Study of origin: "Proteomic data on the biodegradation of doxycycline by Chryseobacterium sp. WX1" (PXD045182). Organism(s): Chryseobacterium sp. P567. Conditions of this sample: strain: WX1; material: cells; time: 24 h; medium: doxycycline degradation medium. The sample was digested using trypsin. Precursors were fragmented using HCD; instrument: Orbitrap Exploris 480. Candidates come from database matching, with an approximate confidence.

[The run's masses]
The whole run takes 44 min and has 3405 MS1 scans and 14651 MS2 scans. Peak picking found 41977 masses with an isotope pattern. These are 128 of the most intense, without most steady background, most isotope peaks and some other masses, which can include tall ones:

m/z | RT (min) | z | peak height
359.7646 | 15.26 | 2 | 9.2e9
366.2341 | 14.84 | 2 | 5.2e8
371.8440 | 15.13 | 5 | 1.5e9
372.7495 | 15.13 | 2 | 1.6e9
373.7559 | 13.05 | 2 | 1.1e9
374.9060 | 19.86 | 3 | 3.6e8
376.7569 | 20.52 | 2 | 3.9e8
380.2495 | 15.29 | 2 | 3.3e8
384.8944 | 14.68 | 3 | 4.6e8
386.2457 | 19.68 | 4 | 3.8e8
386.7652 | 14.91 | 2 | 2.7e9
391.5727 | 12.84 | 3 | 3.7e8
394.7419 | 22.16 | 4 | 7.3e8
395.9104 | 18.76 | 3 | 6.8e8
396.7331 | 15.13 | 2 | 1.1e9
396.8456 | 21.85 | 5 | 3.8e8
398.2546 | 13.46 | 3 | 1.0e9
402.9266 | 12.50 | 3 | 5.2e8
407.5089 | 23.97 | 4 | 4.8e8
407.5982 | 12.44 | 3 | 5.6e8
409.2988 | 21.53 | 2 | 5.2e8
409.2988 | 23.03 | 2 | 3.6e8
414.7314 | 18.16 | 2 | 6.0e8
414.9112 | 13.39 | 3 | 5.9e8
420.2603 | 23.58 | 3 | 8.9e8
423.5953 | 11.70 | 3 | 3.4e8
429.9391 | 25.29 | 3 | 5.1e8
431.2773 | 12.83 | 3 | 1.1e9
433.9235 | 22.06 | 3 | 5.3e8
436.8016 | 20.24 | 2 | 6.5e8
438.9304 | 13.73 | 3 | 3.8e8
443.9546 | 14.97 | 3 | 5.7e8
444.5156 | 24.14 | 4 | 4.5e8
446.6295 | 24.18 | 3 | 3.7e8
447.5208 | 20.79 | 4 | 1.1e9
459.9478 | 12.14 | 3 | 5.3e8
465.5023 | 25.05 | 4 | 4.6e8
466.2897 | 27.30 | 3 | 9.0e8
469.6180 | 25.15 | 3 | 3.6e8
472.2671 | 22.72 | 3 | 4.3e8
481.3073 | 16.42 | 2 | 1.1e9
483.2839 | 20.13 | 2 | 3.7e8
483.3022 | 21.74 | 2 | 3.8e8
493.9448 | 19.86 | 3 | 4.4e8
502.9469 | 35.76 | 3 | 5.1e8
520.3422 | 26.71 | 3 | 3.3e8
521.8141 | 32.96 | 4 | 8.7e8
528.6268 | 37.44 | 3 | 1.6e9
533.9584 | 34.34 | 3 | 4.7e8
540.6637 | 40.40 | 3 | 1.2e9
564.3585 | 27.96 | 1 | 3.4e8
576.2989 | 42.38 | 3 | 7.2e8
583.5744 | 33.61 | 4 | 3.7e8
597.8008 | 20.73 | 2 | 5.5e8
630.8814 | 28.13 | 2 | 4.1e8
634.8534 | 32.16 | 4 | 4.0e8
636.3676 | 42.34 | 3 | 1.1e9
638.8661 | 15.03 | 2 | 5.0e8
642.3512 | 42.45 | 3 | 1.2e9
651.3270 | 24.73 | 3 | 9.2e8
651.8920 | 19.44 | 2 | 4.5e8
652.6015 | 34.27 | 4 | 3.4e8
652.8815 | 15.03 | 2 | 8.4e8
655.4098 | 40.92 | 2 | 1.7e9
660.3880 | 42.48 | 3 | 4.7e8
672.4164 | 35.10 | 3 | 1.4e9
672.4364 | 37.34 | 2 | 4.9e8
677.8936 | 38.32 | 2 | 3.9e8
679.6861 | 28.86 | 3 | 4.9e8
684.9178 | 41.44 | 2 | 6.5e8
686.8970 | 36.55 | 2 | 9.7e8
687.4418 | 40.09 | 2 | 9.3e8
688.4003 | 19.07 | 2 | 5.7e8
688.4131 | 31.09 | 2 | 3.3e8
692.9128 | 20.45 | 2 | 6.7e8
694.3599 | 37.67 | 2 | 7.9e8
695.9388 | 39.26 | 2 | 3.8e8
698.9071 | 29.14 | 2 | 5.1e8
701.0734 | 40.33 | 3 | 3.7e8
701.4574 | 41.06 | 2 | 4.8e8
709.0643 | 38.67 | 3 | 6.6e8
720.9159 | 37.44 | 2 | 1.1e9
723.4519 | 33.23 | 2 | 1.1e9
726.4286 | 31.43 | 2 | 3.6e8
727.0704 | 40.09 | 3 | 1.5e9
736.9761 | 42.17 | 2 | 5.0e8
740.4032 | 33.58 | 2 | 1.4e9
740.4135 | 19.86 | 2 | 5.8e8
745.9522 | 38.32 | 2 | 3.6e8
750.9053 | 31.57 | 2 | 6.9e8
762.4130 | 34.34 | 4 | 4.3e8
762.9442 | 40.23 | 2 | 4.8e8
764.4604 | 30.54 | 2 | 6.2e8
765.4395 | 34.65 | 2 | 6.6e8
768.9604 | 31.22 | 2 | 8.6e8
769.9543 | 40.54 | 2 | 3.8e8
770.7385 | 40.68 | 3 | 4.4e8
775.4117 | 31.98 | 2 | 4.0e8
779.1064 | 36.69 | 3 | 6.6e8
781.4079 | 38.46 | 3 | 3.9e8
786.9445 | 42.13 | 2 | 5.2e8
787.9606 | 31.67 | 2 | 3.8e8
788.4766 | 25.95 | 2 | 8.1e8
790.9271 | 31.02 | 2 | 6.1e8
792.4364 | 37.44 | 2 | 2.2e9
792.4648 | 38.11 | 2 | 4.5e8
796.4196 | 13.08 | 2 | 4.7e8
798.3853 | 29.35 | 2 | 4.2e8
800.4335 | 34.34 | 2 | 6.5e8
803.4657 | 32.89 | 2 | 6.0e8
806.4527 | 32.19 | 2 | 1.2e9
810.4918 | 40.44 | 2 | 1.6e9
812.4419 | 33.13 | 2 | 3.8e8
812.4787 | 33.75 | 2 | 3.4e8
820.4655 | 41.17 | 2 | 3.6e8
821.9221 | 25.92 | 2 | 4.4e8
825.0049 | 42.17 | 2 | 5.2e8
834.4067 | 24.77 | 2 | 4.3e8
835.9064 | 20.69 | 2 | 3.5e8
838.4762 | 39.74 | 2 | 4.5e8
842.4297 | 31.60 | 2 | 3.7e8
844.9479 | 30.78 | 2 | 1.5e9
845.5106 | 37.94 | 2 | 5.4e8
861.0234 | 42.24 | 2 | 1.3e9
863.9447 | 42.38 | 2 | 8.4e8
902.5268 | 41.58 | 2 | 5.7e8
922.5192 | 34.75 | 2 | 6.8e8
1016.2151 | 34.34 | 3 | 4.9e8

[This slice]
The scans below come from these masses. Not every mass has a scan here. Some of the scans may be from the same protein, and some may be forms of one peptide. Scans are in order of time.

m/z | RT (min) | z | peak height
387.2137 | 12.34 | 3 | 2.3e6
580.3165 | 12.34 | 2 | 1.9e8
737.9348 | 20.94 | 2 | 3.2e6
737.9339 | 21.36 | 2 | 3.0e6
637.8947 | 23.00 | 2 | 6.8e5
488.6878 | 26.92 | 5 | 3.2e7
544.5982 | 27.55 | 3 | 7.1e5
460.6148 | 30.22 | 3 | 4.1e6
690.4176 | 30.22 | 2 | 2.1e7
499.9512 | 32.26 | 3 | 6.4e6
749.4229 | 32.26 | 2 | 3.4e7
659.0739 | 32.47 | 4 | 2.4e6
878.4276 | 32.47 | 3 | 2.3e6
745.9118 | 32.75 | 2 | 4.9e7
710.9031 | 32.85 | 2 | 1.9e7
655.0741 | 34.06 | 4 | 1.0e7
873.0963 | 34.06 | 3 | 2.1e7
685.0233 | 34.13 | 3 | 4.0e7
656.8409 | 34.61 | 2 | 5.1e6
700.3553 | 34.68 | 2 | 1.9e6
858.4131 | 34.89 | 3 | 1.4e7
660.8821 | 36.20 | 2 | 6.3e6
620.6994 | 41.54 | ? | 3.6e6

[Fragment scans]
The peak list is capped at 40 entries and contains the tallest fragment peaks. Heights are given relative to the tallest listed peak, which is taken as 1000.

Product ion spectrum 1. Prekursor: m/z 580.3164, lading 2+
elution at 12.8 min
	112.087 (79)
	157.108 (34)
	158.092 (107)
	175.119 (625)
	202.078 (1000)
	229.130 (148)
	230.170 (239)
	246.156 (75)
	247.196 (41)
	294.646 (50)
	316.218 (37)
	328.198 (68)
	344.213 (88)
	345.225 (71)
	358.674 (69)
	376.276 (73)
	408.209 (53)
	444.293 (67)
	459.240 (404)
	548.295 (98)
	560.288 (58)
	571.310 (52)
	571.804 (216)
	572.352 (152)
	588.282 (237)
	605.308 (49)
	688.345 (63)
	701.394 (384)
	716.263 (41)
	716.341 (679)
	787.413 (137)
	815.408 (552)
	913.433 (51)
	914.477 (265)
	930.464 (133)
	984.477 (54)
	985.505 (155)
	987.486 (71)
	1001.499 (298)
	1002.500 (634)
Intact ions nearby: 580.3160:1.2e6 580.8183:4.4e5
Plausible peptides:
1) [+229.1629]-NDEQVVAR (99%)
From: MotA/TolQ/ExbB proton channel family protein (EG352_12705, A0AAD0YX51, Chryseobacterium indologenes)
Labelled peaks:
175.119: y1 +R
246.156: y2 +A
345.225: y3 +V
444.293: y4 +V
572.352: y5 +Q
701.394: y6 +E
344.213: b1 +[+229.1629]-N
459.240: b2 +D
588.282: b3 +E
716.341: b4 +Q
815.408: b5 +V
914.477: b6 +V
157.108: y1-H2O
158.092: y1-NH3
229.130: y2-NH3
328.198: y3-NH3
316.218: a1
560.288: a3
688.345: a4
787.413: a5
571.310: parent-H2O++
571.804: parent-NH3++
112.087: imm. R-NH3
230.170: whole tag

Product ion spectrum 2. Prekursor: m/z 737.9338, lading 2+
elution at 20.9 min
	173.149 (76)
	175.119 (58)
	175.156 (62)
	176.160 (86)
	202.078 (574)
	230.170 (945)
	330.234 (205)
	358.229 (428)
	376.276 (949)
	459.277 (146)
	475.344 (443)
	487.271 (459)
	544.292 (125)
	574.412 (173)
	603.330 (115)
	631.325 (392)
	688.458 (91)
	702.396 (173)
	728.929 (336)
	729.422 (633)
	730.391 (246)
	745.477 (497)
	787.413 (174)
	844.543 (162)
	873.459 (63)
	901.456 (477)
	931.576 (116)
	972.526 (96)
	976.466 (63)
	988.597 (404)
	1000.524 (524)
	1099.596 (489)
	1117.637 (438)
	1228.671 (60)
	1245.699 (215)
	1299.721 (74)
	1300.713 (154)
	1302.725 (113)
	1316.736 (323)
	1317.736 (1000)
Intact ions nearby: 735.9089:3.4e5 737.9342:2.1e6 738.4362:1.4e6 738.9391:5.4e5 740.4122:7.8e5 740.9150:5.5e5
Plausible peptides:
1) [+229.1629]-QQ[+0.9840]GSVGNVVK[+229.1629] (99%)
From: MotA/TolQ/ExbB proton channel family protein (EG352_12705, A0AAD0YX51, Chryseobacterium indologenes)
Labelled peaks:
376.276: y1 +K[+229.1629]
475.344: y2 +V
574.412: y3 +V
688.458: y4 +N
745.477: y5 +G
844.543: y6 +V
931.576: y7 +S
988.597: y8 +G
1117.637: y9 +Q[+0.9840]
358.229: b1 +[+229.1629]-Q
487.271: b2 +Q[+0.9840]
544.292: b3 +G
631.325: b4 +S
730.391: b5 +V
787.413: b6 +G
901.456: b7 +N
1000.524: b8 +V
1099.596: b9 +V
330.234: a1
459.277: a2
603.330: a4
702.396: a5
873.459: a7
972.526: a8
728.929: parent-H2O++
729.422: parent-NH3++
230.170: whole tag

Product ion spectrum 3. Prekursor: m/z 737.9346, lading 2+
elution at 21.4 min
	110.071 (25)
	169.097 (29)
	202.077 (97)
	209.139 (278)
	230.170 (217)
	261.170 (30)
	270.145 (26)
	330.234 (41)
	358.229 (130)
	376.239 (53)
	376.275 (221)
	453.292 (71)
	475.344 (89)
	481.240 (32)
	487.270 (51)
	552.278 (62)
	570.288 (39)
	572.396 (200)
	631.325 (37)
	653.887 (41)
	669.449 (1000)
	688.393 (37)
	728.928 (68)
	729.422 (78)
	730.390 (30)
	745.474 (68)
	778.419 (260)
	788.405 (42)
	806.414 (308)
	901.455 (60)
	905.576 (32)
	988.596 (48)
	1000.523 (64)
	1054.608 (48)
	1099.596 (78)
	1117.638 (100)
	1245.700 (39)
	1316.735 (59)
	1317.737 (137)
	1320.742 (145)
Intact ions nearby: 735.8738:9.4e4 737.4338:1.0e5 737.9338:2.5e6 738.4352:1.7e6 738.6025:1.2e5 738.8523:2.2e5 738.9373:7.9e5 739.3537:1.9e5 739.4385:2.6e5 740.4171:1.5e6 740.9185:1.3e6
The same precursor as scan 2. Recurring here: scan 2's b7, b8, b9, y1, y2, y5, y8 and y9.
Plausible peptides:
1) [+229.1629]-QQ[+0.9840]GSVGNVVK[+229.1629] (99%)
From: MotA/TolQ/ExbB proton channel family protein (EG352_12705, A0AAD0YX51, Chryseobacterium indologenes)
Labelled peaks:
376.275: y1 +K[+229.1629]
475.344: y2 +V
745.474: y5 +GNV
988.596: y8 +GSV
1117.638: y9 +Q[+0.9840]
358.229: b1 +[+229.1629]-Q
487.270: b2 +Q[+0.9840]
631.325: b4 +GS
730.390: b5 +V
901.455: b7 +GN
1000.523: b8 +V
1099.596: b9 +V
330.234: a1
728.928: parent-H2O++
729.422: parent-NH3++
230.170: whole tag

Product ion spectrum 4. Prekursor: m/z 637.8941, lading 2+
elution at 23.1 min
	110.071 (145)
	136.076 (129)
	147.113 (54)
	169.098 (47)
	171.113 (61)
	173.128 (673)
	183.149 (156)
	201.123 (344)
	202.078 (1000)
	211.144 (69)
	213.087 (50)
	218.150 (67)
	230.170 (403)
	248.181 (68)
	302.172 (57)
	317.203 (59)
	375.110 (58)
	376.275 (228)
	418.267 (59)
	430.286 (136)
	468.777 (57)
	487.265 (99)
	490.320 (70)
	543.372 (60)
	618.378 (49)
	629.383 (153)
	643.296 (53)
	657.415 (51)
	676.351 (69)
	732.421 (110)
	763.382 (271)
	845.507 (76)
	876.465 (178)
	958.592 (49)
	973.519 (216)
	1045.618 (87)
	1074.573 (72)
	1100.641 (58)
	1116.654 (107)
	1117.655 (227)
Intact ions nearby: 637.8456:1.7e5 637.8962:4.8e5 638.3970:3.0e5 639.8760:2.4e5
Plausible peptides:
1) [+229.1629]-SLLNQNK[+229.1629] (99%)
From: MotA/TolQ/ExbB proton channel family protein (EG352_12705, A0AAD0YX51, Chryseobacterium indologenes)
Labelled peaks:
376.275: y1 +K[+229.1629]
490.320: y2 +N
618.378: y3 +Q
732.421: y4 +N
845.507: y5 +L
958.592: y6 +L
317.203: b1 +[+229.1629]-S
430.286: b2 +L
543.372: b3 +L
657.415: b4 +N
629.383: parent-NH3++
230.170: whole tag

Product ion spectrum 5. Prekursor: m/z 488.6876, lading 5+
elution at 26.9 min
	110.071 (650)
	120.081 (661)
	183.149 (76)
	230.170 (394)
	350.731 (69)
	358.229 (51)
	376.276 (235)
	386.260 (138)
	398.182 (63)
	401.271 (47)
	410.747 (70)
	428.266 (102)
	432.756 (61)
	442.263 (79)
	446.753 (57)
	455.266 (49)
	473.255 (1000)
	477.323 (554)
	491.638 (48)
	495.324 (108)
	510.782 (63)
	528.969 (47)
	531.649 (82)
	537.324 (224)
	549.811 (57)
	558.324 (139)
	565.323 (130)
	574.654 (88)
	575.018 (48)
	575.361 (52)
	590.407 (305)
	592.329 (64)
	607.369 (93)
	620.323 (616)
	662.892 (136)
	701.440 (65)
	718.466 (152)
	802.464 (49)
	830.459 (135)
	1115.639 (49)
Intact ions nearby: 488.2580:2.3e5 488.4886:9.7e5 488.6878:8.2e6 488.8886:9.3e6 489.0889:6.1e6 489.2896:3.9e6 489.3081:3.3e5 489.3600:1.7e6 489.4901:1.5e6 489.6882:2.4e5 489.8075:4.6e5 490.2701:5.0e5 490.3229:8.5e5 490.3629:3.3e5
Plausible peptides:
1) [+229.1629]-AGDFPIHK[+229.1629]PYHQLTK[+229.1629] (99%)
From: UvrABC system protein A (uvrA, A0AAD0YZV7, Chryseobacterium indologenes)
Labelled peaks:
376.276: y1 +K[+229.1629]
477.323: y2 +T
590.407: y3 +L
718.466: y4 +Q
428.266: y5++ +H
1115.639: y7 +PY
558.324: y7++
491.638: y8+++ +K[+229.1629]
537.324: y9+++ +H
575.018: y10+++ +I
607.369: y11+++ +P
358.229: b2 +[+229.1629]-AG
473.255: b3 +D
620.323: b4 +F
830.459: b6 +PI
662.892: b8++ +HK[+229.1629]
442.263: b8+++
528.969: b10+++ +PY
574.654: b11+++ +H
701.440: y4-NH3
350.731: y4-H2O++
549.811: y7-NH3++
592.329: a4
802.464: a6
398.182: internal-PYH
495.324: internal-HK[+229.1629]
110.071: imm. H
120.081: imm. F
230.170: whole tag

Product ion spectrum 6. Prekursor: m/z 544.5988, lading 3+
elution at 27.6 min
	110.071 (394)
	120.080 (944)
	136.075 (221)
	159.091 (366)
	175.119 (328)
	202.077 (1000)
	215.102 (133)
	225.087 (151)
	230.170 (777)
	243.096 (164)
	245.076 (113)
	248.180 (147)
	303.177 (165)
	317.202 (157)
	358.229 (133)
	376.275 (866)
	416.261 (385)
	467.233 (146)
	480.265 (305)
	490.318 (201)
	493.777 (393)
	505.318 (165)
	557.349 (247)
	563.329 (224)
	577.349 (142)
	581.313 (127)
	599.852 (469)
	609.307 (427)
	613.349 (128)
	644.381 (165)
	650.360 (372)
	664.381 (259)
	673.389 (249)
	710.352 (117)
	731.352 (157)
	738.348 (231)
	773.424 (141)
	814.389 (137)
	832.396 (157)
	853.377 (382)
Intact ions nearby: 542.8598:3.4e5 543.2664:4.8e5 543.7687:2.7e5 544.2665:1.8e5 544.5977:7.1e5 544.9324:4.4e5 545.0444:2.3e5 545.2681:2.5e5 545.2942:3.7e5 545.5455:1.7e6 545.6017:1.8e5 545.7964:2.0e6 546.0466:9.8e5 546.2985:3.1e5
Plausible peptides:
1) [+229.1629]-SYEEDESFLQR (99%)
From: a variant or close relative of UvrABC system protein A (uvrA, A0AAD0YZV7, Chryseobacterium indologenes)
Labelled peaks:
175.119: y1 +R
303.177: y2 +Q
416.261: y3 +L
563.329: y4 +F
650.360: y5 +S
317.202: b1 +[+229.1629]-S
480.265: b2 +Y
609.307: b3 +E
738.348: b4 +E
853.377: b5 +D
581.313: a3
710.352: a4
120.080: imm. F
136.075: imm. Y
230.170: whole tag

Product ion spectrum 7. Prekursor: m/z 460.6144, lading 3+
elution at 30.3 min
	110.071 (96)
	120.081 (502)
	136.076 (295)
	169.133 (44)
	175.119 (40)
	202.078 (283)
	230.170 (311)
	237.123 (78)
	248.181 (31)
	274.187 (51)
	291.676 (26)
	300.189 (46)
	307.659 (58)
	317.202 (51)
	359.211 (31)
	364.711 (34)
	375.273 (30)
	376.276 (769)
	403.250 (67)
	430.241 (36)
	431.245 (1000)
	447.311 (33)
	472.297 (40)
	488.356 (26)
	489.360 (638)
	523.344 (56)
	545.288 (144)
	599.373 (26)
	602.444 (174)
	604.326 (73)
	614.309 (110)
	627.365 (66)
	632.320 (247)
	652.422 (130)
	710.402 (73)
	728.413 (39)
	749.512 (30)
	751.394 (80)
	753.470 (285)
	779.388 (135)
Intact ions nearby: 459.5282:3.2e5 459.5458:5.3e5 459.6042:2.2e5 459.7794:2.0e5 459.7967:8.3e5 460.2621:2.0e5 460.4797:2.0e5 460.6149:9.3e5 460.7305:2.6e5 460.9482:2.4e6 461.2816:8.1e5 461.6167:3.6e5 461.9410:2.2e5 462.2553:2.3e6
Plausible peptides:
1) [+229.1629]-SNPVTYLK[+229.1629] (99%)
From: UvrABC system protein A (uvrA, A0AAD0YZV7, Chryseobacterium indologenes)
Labelled peaks:
376.276: y1 +K[+229.1629]
489.360: y2 +L
652.422: y3 +Y
753.470: y4 +T
317.202: b1 +[+229.1629]-S
431.245: b2 +N
627.365: b4 +PV
728.413: b5 +T
710.402: b5-H2O
403.250: a2
599.373: a4
136.076: imm. Y
230.170: whole tag

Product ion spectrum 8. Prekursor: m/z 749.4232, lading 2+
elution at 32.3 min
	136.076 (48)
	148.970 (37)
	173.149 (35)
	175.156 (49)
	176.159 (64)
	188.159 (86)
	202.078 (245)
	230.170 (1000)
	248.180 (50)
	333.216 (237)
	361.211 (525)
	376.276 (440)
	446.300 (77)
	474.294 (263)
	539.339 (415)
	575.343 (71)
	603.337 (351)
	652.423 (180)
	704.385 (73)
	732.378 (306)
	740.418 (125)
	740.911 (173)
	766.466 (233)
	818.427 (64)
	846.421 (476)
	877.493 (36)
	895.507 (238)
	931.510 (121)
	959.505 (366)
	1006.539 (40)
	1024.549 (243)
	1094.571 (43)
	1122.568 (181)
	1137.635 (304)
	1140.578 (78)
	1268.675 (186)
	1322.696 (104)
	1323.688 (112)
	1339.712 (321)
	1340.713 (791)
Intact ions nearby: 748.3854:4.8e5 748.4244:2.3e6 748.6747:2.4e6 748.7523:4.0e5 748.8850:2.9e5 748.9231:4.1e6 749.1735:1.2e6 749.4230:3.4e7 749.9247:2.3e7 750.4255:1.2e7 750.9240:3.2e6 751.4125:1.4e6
Plausible peptides:
1) [+229.1629]-MLEENLYK[+229.1629] (99%)
From: UvrABC system protein A (uvrA, A0AAD0YZV7, Chryseobacterium indologenes)
Labelled peaks:
376.276: y1 +K[+229.1629]
539.339: y2 +Y
652.423: y3 +L
766.466: y4 +N
895.507: y5 +E
1024.549: y6 +E
1137.635: y7 +L
361.211: b1 +[+229.1629]-M
474.294: b2 +L
603.337: b3 +E
732.378: b4 +E
846.421: b5 +N
959.505: b6 +L
1122.568: b7 +Y
877.493: y5-H2O
1006.539: y6-H2O
333.216: a1
446.300: a2
575.343: a3
704.385: a4
818.427: a5
931.510: a6
1094.571: a7
740.418: parent-H2O++
740.911: parent-NH3++
136.076: imm. Y
230.170: whole tag

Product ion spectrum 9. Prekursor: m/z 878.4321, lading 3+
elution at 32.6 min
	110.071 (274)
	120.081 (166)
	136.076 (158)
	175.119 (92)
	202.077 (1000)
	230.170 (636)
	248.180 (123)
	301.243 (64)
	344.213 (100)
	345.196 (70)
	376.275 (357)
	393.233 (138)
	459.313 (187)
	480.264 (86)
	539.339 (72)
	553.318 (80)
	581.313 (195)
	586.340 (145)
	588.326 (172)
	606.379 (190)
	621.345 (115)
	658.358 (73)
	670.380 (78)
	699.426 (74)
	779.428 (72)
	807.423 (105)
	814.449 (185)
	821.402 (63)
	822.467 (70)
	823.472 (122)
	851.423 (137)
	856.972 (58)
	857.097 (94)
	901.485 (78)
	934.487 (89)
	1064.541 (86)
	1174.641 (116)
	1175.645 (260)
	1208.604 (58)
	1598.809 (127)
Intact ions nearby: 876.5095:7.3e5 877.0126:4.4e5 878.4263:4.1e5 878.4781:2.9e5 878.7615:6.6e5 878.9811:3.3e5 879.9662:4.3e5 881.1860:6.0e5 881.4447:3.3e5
Plausible peptides:
1) [+229.1629]-NIEIDSYSGFQDNNHFM[+15.9949]K[+229.1629] (99%)
From: Nicotinamidase (EU348_10830, A0A411DMQ0, Chryseobacterium indologenes)
Labelled peaks:
376.275: y1 +K[+229.1629]
670.380: y3 +FM[+15.9949]
344.213: b1 +[+229.1629]-N
586.340: b3 +IE
699.426: b4 +I
814.449: b5 +D
901.485: b6 +S
1064.541: b7 +Y
1208.604: b9 +SG
459.313: y2-CH4SO
606.379: y3-CH4SO
857.097: parent-CH4SO+++
110.071: imm. H
120.081: imm. F
136.076: imm. Y
230.170: whole tag

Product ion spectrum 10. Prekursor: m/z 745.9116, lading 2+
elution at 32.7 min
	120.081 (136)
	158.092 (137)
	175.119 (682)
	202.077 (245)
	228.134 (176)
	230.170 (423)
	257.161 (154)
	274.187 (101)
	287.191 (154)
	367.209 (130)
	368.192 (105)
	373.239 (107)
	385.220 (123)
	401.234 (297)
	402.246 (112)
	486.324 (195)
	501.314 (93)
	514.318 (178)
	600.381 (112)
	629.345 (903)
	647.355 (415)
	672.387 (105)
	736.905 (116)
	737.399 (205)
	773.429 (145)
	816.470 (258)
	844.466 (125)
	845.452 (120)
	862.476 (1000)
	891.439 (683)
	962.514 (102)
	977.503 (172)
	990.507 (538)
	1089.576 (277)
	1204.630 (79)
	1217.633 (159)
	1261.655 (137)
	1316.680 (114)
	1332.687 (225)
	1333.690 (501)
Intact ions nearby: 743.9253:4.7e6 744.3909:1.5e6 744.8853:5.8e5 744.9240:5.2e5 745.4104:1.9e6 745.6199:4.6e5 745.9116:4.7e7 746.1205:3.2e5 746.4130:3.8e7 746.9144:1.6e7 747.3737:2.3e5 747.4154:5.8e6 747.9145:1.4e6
Plausible peptides:
1) [+229.1629]-GNLDN[+0.9840]FVVQVR (65%)
From: MotA/TolQ/ExbB proton channel family protein (EG352_12705, A0AAD0YX51, Chryseobacterium indologenes), if the peptide is right
Labelled peaks:
175.119: y1 +R
274.187: y2 +V
402.246: y3 +Q
501.314: y4 +V
600.381: y5 +V
862.476: y7 +N[+0.9840]F
977.503: y8 +D
1204.630: y10 +NL
287.191: b1 +[+229.1629]-G
401.234: b2 +N
514.318: b3 +L
629.345: b4 +D
891.439: b6 +N[+0.9840]F
990.507: b7 +V
1089.576: b8 +V
1217.633: b9 +Q
158.092: y1-NH3
257.161: y2-NH3
385.220: y3-NH3
845.452: y7-NH3
373.239: a2
486.324: a3
962.514: a7
736.905: parent-H2O++
737.399: parent-NH3++
228.134: internal-NL
120.081: imm. F
230.170: whole tag

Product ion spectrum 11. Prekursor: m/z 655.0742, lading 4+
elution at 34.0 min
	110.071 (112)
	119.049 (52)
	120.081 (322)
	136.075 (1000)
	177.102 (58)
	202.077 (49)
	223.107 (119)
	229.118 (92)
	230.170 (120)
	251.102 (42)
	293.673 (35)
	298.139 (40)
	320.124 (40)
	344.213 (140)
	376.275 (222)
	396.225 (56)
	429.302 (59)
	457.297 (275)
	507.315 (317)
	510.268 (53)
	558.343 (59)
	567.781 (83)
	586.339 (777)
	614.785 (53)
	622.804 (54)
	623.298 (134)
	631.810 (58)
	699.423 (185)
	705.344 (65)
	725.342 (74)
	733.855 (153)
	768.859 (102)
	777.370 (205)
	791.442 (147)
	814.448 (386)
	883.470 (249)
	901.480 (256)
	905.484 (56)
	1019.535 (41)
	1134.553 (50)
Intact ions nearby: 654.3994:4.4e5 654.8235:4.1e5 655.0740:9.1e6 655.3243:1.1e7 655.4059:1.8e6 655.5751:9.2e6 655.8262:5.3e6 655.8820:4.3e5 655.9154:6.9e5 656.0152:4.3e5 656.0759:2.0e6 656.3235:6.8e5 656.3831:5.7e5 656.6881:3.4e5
Against scan 9, the neutral mass is about 16.01 Da lighter. The peaks in common include that scan's b1, b3, b4, b5, b6 and y1.
Plausible peptides:
1) [+229.1629]-NIEIDSYSGFQDNNHFMK[+229.1629] (99%)
From: Nicotinamidase (EU348_10830, A0A411DMQ0, Chryseobacterium indologenes)
Labelled peaks:
376.275: y1 +K[+229.1629]
507.315: y2 +M
791.442: y4 +HF
396.225: y4++
905.484: y5 +N
1019.535: y6 +N
510.268: y6++
1134.553: y7 +D
567.781: y7++
631.810: y8++ +Q
705.344: y9++ +F
733.855: y10++ +G
777.370: y11++ +S
344.213: b1 +[+229.1629]-N
457.297: b2 +I
586.339: b3 +E
699.423: b4 +I
814.448: b5 +D
901.480: b6 +S
622.804: y8-H2O++
623.298: y8-NH3++
725.342: y10-NH3++
768.859: y11-NH3++
883.470: b6-H2O
429.302: a2
558.343: a3
223.107: internal-SY-CO
229.118: internal-ID
251.102: internal-SY
110.071: imm. H
120.081: imm. F
136.075: imm. Y
230.170: whole tag

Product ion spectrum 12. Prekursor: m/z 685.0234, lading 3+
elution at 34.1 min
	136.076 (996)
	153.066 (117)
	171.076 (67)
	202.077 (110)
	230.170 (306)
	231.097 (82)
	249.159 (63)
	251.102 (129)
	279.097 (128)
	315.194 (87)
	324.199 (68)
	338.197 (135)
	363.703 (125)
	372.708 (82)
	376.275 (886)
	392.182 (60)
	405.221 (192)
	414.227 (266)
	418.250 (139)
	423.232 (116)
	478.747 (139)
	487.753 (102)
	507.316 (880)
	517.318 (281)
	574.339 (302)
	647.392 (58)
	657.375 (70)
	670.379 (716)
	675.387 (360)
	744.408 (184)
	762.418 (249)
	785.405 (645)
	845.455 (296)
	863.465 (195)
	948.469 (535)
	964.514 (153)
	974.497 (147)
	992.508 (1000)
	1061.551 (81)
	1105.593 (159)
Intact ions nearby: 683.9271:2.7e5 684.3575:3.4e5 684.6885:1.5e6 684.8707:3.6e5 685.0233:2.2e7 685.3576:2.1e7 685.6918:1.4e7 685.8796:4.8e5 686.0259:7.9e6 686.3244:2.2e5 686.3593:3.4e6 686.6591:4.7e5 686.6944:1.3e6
Plausible peptides:
1) [+229.1629]-STVGTSTEIYDYMK[+229.1629] (99%)
From: UvrABC system protein A (uvrA, A0AAD0YZV7, Chryseobacterium indologenes)
Labelled peaks:
376.275: y1 +K[+229.1629]
507.316: y2 +M
670.379: y3 +Y
785.405: y4 +D
948.469: y5 +Y
1061.551: y6 +I
418.250: b2 +[+229.1629]-ST
517.318: b3 +V
574.339: b4 +G
675.387: b5 +T
762.418: b6 +S
863.465: b7 +T
992.508: b8 +E
1105.593: b9 +I
657.375: b5-H2O
744.408: b6-H2O
845.455: b7-H2O
974.497: b8-H2O
647.392: a5
964.514: a8
231.097: internal-TE
251.102: internal-YD-CO
279.097: internal-YD
392.182: internal-IYD
136.076: imm. Y
230.170: whole tag

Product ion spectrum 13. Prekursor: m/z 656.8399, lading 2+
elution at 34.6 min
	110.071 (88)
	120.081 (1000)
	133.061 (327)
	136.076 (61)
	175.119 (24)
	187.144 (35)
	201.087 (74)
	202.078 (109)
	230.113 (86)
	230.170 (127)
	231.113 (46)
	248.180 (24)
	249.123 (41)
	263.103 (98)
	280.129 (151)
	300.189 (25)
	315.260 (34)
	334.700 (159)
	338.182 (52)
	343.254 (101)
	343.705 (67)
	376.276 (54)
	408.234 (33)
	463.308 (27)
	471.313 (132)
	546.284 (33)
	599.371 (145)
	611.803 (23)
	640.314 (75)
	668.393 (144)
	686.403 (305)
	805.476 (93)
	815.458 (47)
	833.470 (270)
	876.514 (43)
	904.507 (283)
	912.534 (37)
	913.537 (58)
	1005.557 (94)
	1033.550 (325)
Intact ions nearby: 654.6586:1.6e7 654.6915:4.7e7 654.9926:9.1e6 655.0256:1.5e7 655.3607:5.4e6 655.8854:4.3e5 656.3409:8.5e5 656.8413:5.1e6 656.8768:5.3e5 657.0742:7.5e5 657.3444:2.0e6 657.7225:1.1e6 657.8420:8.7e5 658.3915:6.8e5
Plausible peptides:
1) [+229.1629]-IQQSFAEFN (99%)
From: MotA/TolQ/ExbB proton channel family protein (EG352_12705, A0AAD0YX51, Chryseobacterium indologenes)
Labelled peaks:
133.061: y1 +N
280.129: y2 +F
343.254: b1 +[+229.1629]-I
471.313: b2 +Q
599.371: b3 +Q
686.403: b4 +S
833.470: b5 +F
904.507: b6 +A
1033.550: b7 +E
263.103: y2-NH3
668.393: b4-H2O
815.458: b5-H2O
315.260: a1
805.476: a5
876.514: a6
1005.557: a7
201.087: internal-AE
120.081: imm. F
230.170: whole tag

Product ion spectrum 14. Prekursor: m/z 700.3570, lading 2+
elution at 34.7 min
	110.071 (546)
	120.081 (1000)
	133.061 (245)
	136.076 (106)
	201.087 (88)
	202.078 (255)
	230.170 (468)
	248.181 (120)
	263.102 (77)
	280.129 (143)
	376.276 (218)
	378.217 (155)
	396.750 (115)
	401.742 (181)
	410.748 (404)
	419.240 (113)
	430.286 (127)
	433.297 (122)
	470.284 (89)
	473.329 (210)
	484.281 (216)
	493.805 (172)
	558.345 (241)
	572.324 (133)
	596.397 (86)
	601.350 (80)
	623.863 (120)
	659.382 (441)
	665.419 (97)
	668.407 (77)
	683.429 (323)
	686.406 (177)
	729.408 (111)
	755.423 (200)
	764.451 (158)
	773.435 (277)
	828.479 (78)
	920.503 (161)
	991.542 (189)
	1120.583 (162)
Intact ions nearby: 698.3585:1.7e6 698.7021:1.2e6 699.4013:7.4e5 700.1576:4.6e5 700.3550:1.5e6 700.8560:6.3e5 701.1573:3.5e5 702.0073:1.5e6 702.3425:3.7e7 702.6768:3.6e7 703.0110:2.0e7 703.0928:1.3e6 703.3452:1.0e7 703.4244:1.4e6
Against scan 13, the neutral mass is about 87.03 Da heavier. The peaks in common include scan 13's y1 and y2. Moved by the same mass: scan 13's b1 to 430.286 (b2 here), b2 to 558.345 (b3 here), b3 to 686.406 (b4 here), b4 to 773.435 (b5 here), b5 to 920.503 (b6 here).
Plausible peptides:
1) [+229.1629]-SIQQSFAEFN (99%)
From: MotA/TolQ/ExbB proton channel family protein (EG352_12705, A0AAD0YX51, Chryseobacterium indologenes)
Labelled peaks:
133.061: y1 +N
280.129: y2 +F
430.286: b2 +[+229.1629]-SI
558.345: b3 +Q
686.406: b4 +Q
773.435: b5 +S
920.503: b6 +F
991.542: b7 +A
1120.583: b8 +E
263.102: y2-NH3
755.423: b5-H2O
120.081: imm. F
230.170: whole tag

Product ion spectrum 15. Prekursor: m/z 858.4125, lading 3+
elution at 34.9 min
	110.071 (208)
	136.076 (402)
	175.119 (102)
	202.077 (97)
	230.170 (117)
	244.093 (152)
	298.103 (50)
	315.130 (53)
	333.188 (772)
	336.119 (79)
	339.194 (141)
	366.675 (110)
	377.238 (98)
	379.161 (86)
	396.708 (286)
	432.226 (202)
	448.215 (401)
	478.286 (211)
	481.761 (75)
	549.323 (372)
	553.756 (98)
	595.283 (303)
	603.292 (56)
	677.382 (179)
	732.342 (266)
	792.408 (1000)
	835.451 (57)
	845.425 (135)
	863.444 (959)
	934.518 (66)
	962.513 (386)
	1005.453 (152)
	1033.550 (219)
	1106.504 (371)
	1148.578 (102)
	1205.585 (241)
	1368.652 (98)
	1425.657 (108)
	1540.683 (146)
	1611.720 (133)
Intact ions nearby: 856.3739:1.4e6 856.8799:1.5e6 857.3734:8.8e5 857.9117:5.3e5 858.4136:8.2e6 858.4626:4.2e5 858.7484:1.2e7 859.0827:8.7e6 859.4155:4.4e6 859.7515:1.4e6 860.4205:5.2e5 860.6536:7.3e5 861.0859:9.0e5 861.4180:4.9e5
Plausible peptides:
1) [+229.1629]-FTAQDAVAN[+0.9840]GYVTC[+57.0215]LHFN[+0.9840]GTR (99%)
From: Nicotinamidase (EU348_10830, A0A411DMQ0, Chryseobacterium indologenes)
Labelled peaks:
175.119: y1 +R
333.188: y3 +GT
448.215: y4 +N[+0.9840]
595.283: y5 +F
732.342: y6 +H
366.675: y6++
845.425: y7 +L
1005.453: y8 +C[+57.0215]
1106.504: y9 +T
553.756: y9++
603.292: y10++ +V
1425.657: y12 +GY
1540.683: y13 +N[+0.9840]
1611.720: y14 +A
377.238: b1 +[+229.1629]-F
478.286: b2 +T
549.323: b3 +A
677.382: b4 +Q
792.408: b5 +D
863.444: b6 +A
962.513: b7 +V
1033.550: b8 +A
1148.578: b9 +N[+0.9840]
1368.652: b11 +GY
835.451: a6
934.518: a7
244.093: internal-QD
315.130: internal-AQD
336.119: internal-N[+0.9840]GY
110.071: imm. H
136.076: imm. Y
230.170: whole tag

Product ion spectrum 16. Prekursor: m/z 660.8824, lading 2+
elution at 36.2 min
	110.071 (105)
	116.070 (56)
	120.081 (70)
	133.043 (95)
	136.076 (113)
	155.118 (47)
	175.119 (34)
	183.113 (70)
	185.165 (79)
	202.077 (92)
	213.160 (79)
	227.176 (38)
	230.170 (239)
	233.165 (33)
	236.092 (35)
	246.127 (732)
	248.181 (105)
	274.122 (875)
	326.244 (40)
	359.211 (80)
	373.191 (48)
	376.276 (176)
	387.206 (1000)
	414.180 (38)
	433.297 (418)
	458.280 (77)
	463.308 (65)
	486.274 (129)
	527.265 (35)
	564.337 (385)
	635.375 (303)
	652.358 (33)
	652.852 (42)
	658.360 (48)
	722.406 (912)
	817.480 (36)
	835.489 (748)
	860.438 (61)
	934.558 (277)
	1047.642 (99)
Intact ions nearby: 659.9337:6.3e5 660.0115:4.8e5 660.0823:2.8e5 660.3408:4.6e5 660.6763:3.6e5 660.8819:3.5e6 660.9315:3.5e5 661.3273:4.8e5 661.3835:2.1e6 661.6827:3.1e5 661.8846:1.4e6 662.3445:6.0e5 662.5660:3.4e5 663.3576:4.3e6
Plausible peptides:
1) C[+57.0215]LLVISAMGK[+229.1629] (99%)
From: Aspartokinase (EG352_09355, A0A1Z3W3C3, Chryseobacterium indologenes)
Labelled peaks:
376.276: y1 +K[+229.1629]
433.297: y2 +G
564.337: y3 +M
635.375: y4 +A
722.406: y5 +S
835.489: y6 +I
934.558: y7 +V
1047.642: y8 +L
274.122: b2 +C[+57.0215]L
387.206: b3 +L
486.274: b4 +V
817.480: y6-H2O
133.043: a1
246.127: a2
359.211: a3
458.280: a4
185.165: internal-LV-CO
213.160: internal-LV
227.176: internal-LL
326.244: internal-LLV
230.170: whole tag

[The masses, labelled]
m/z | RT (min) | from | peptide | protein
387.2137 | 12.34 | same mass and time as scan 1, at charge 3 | [+229.1629]-NDEQVVAR | MotA/TolQ/ExbB proton channel family protein (A0AAD0YX51)
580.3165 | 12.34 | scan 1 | [+229.1629]-NDEQVVAR | MotA/TolQ/ExbB proton channel family protein (A0AAD0YX51)
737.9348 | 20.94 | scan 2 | [+229.1629]-QQ[+0.9840]GSVGNVVK[+229.1629] | MotA/TolQ/ExbB proton channel family protein (A0AAD0YX51)
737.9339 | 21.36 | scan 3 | [+229.1629]-QQ[+0.9840]GSVGNVVK[+229.1629] | MotA/TolQ/ExbB proton channel family protein (A0AAD0YX51)
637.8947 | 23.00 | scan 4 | [+229.1629]-SLLNQNK[+229.1629] | MotA/TolQ/ExbB proton channel family protein (A0AAD0YX51)
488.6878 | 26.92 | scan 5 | [+229.1629]-AGDFPIHK[+229.1629]PYHQLTK[+229.1629] | uvrA
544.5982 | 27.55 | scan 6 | [+229.1629]-SYEEDESFLQR | a variant or close relative of uvrA
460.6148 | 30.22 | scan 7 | [+229.1629]-SNPVTYLK[+229.1629] | uvrA
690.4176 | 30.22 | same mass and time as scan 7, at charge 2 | [+229.1629]-SNPVTYLK[+229.1629] | uvrA
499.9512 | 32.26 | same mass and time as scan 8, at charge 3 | [+229.1629]-MLEENLYK[+229.1629] | uvrA
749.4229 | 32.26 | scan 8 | [+229.1629]-MLEENLYK[+229.1629] | uvrA
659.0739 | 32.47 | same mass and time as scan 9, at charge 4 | [+229.1629]-NIEIDSYSGFQDNNHFM[+15.9949]K[+229.1629] | Nicotinamidase (A0A411DMQ0)
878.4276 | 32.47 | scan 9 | [+229.1629]-NIEIDSYSGFQDNNHFM[+15.9949]K[+229.1629] | Nicotinamidase (A0A411DMQ0)
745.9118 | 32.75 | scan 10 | [+229.1629]-GNLDN[+0.9840]FVVQVR (uncertain) | MotA/TolQ/ExbB proton channel family protein (A0AAD0YX51), if the peptide is right
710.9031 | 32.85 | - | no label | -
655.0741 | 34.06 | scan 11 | [+229.1629]-NIEIDSYSGFQDNNHFMK[+229.1629] | Nicotinamidase (A0A411DMQ0)
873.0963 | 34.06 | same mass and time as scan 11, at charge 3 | [+229.1629]-NIEIDSYSGFQDNNHFMK[+229.1629] | Nicotinamidase (A0A411DMQ0)
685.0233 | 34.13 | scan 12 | [+229.1629]-STVGTSTEIYDYMK[+229.1629] | uvrA
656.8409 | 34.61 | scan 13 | [+229.1629]-IQQSFAEFN | MotA/TolQ/ExbB proton channel family protein (A0AAD0YX51)
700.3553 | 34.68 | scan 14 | [+229.1629]-SIQQSFAEFN | MotA/TolQ/ExbB proton channel family protein (A0AAD0YX51)
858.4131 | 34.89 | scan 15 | [+229.1629]-FTAQDAVAN[+0.9840]GYVTC[+57.0215]LHFN[+0.9840]GTR | Nicotinamidase (A0A411DMQ0)
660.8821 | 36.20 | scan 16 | C[+57.0215]LLVISAMGK[+229.1629] | Aspartokinase (A0A1Z3W3C3)
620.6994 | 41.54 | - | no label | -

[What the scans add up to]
- Scans 1, 2, 3, 4, 13 and 14: 5 peptides of MotA/TolQ/ExbB proton channel family protein (EG352_12705, A0AAD0YX51, Chryseobacterium indologenes). These scans cover residues 8-15, 123-129, 140-149 and 278-287 of its 287 residues. Scan 10 may belong here too.
- Scans 5, 6, 7, 8 and 12: 5 peptides of UvrABC system protein A (uvrA, A0AAD0YZV7, Chryseobacterium indologenes) or of its close relatives.
- Scans 9, 11 and 15: 2 peptides of Nicotinamidase (EU348_10830, A0A411DMQ0, Chryseobacterium indologenes). These scans cover residues 111-128 and 156-176 of its 201 residues.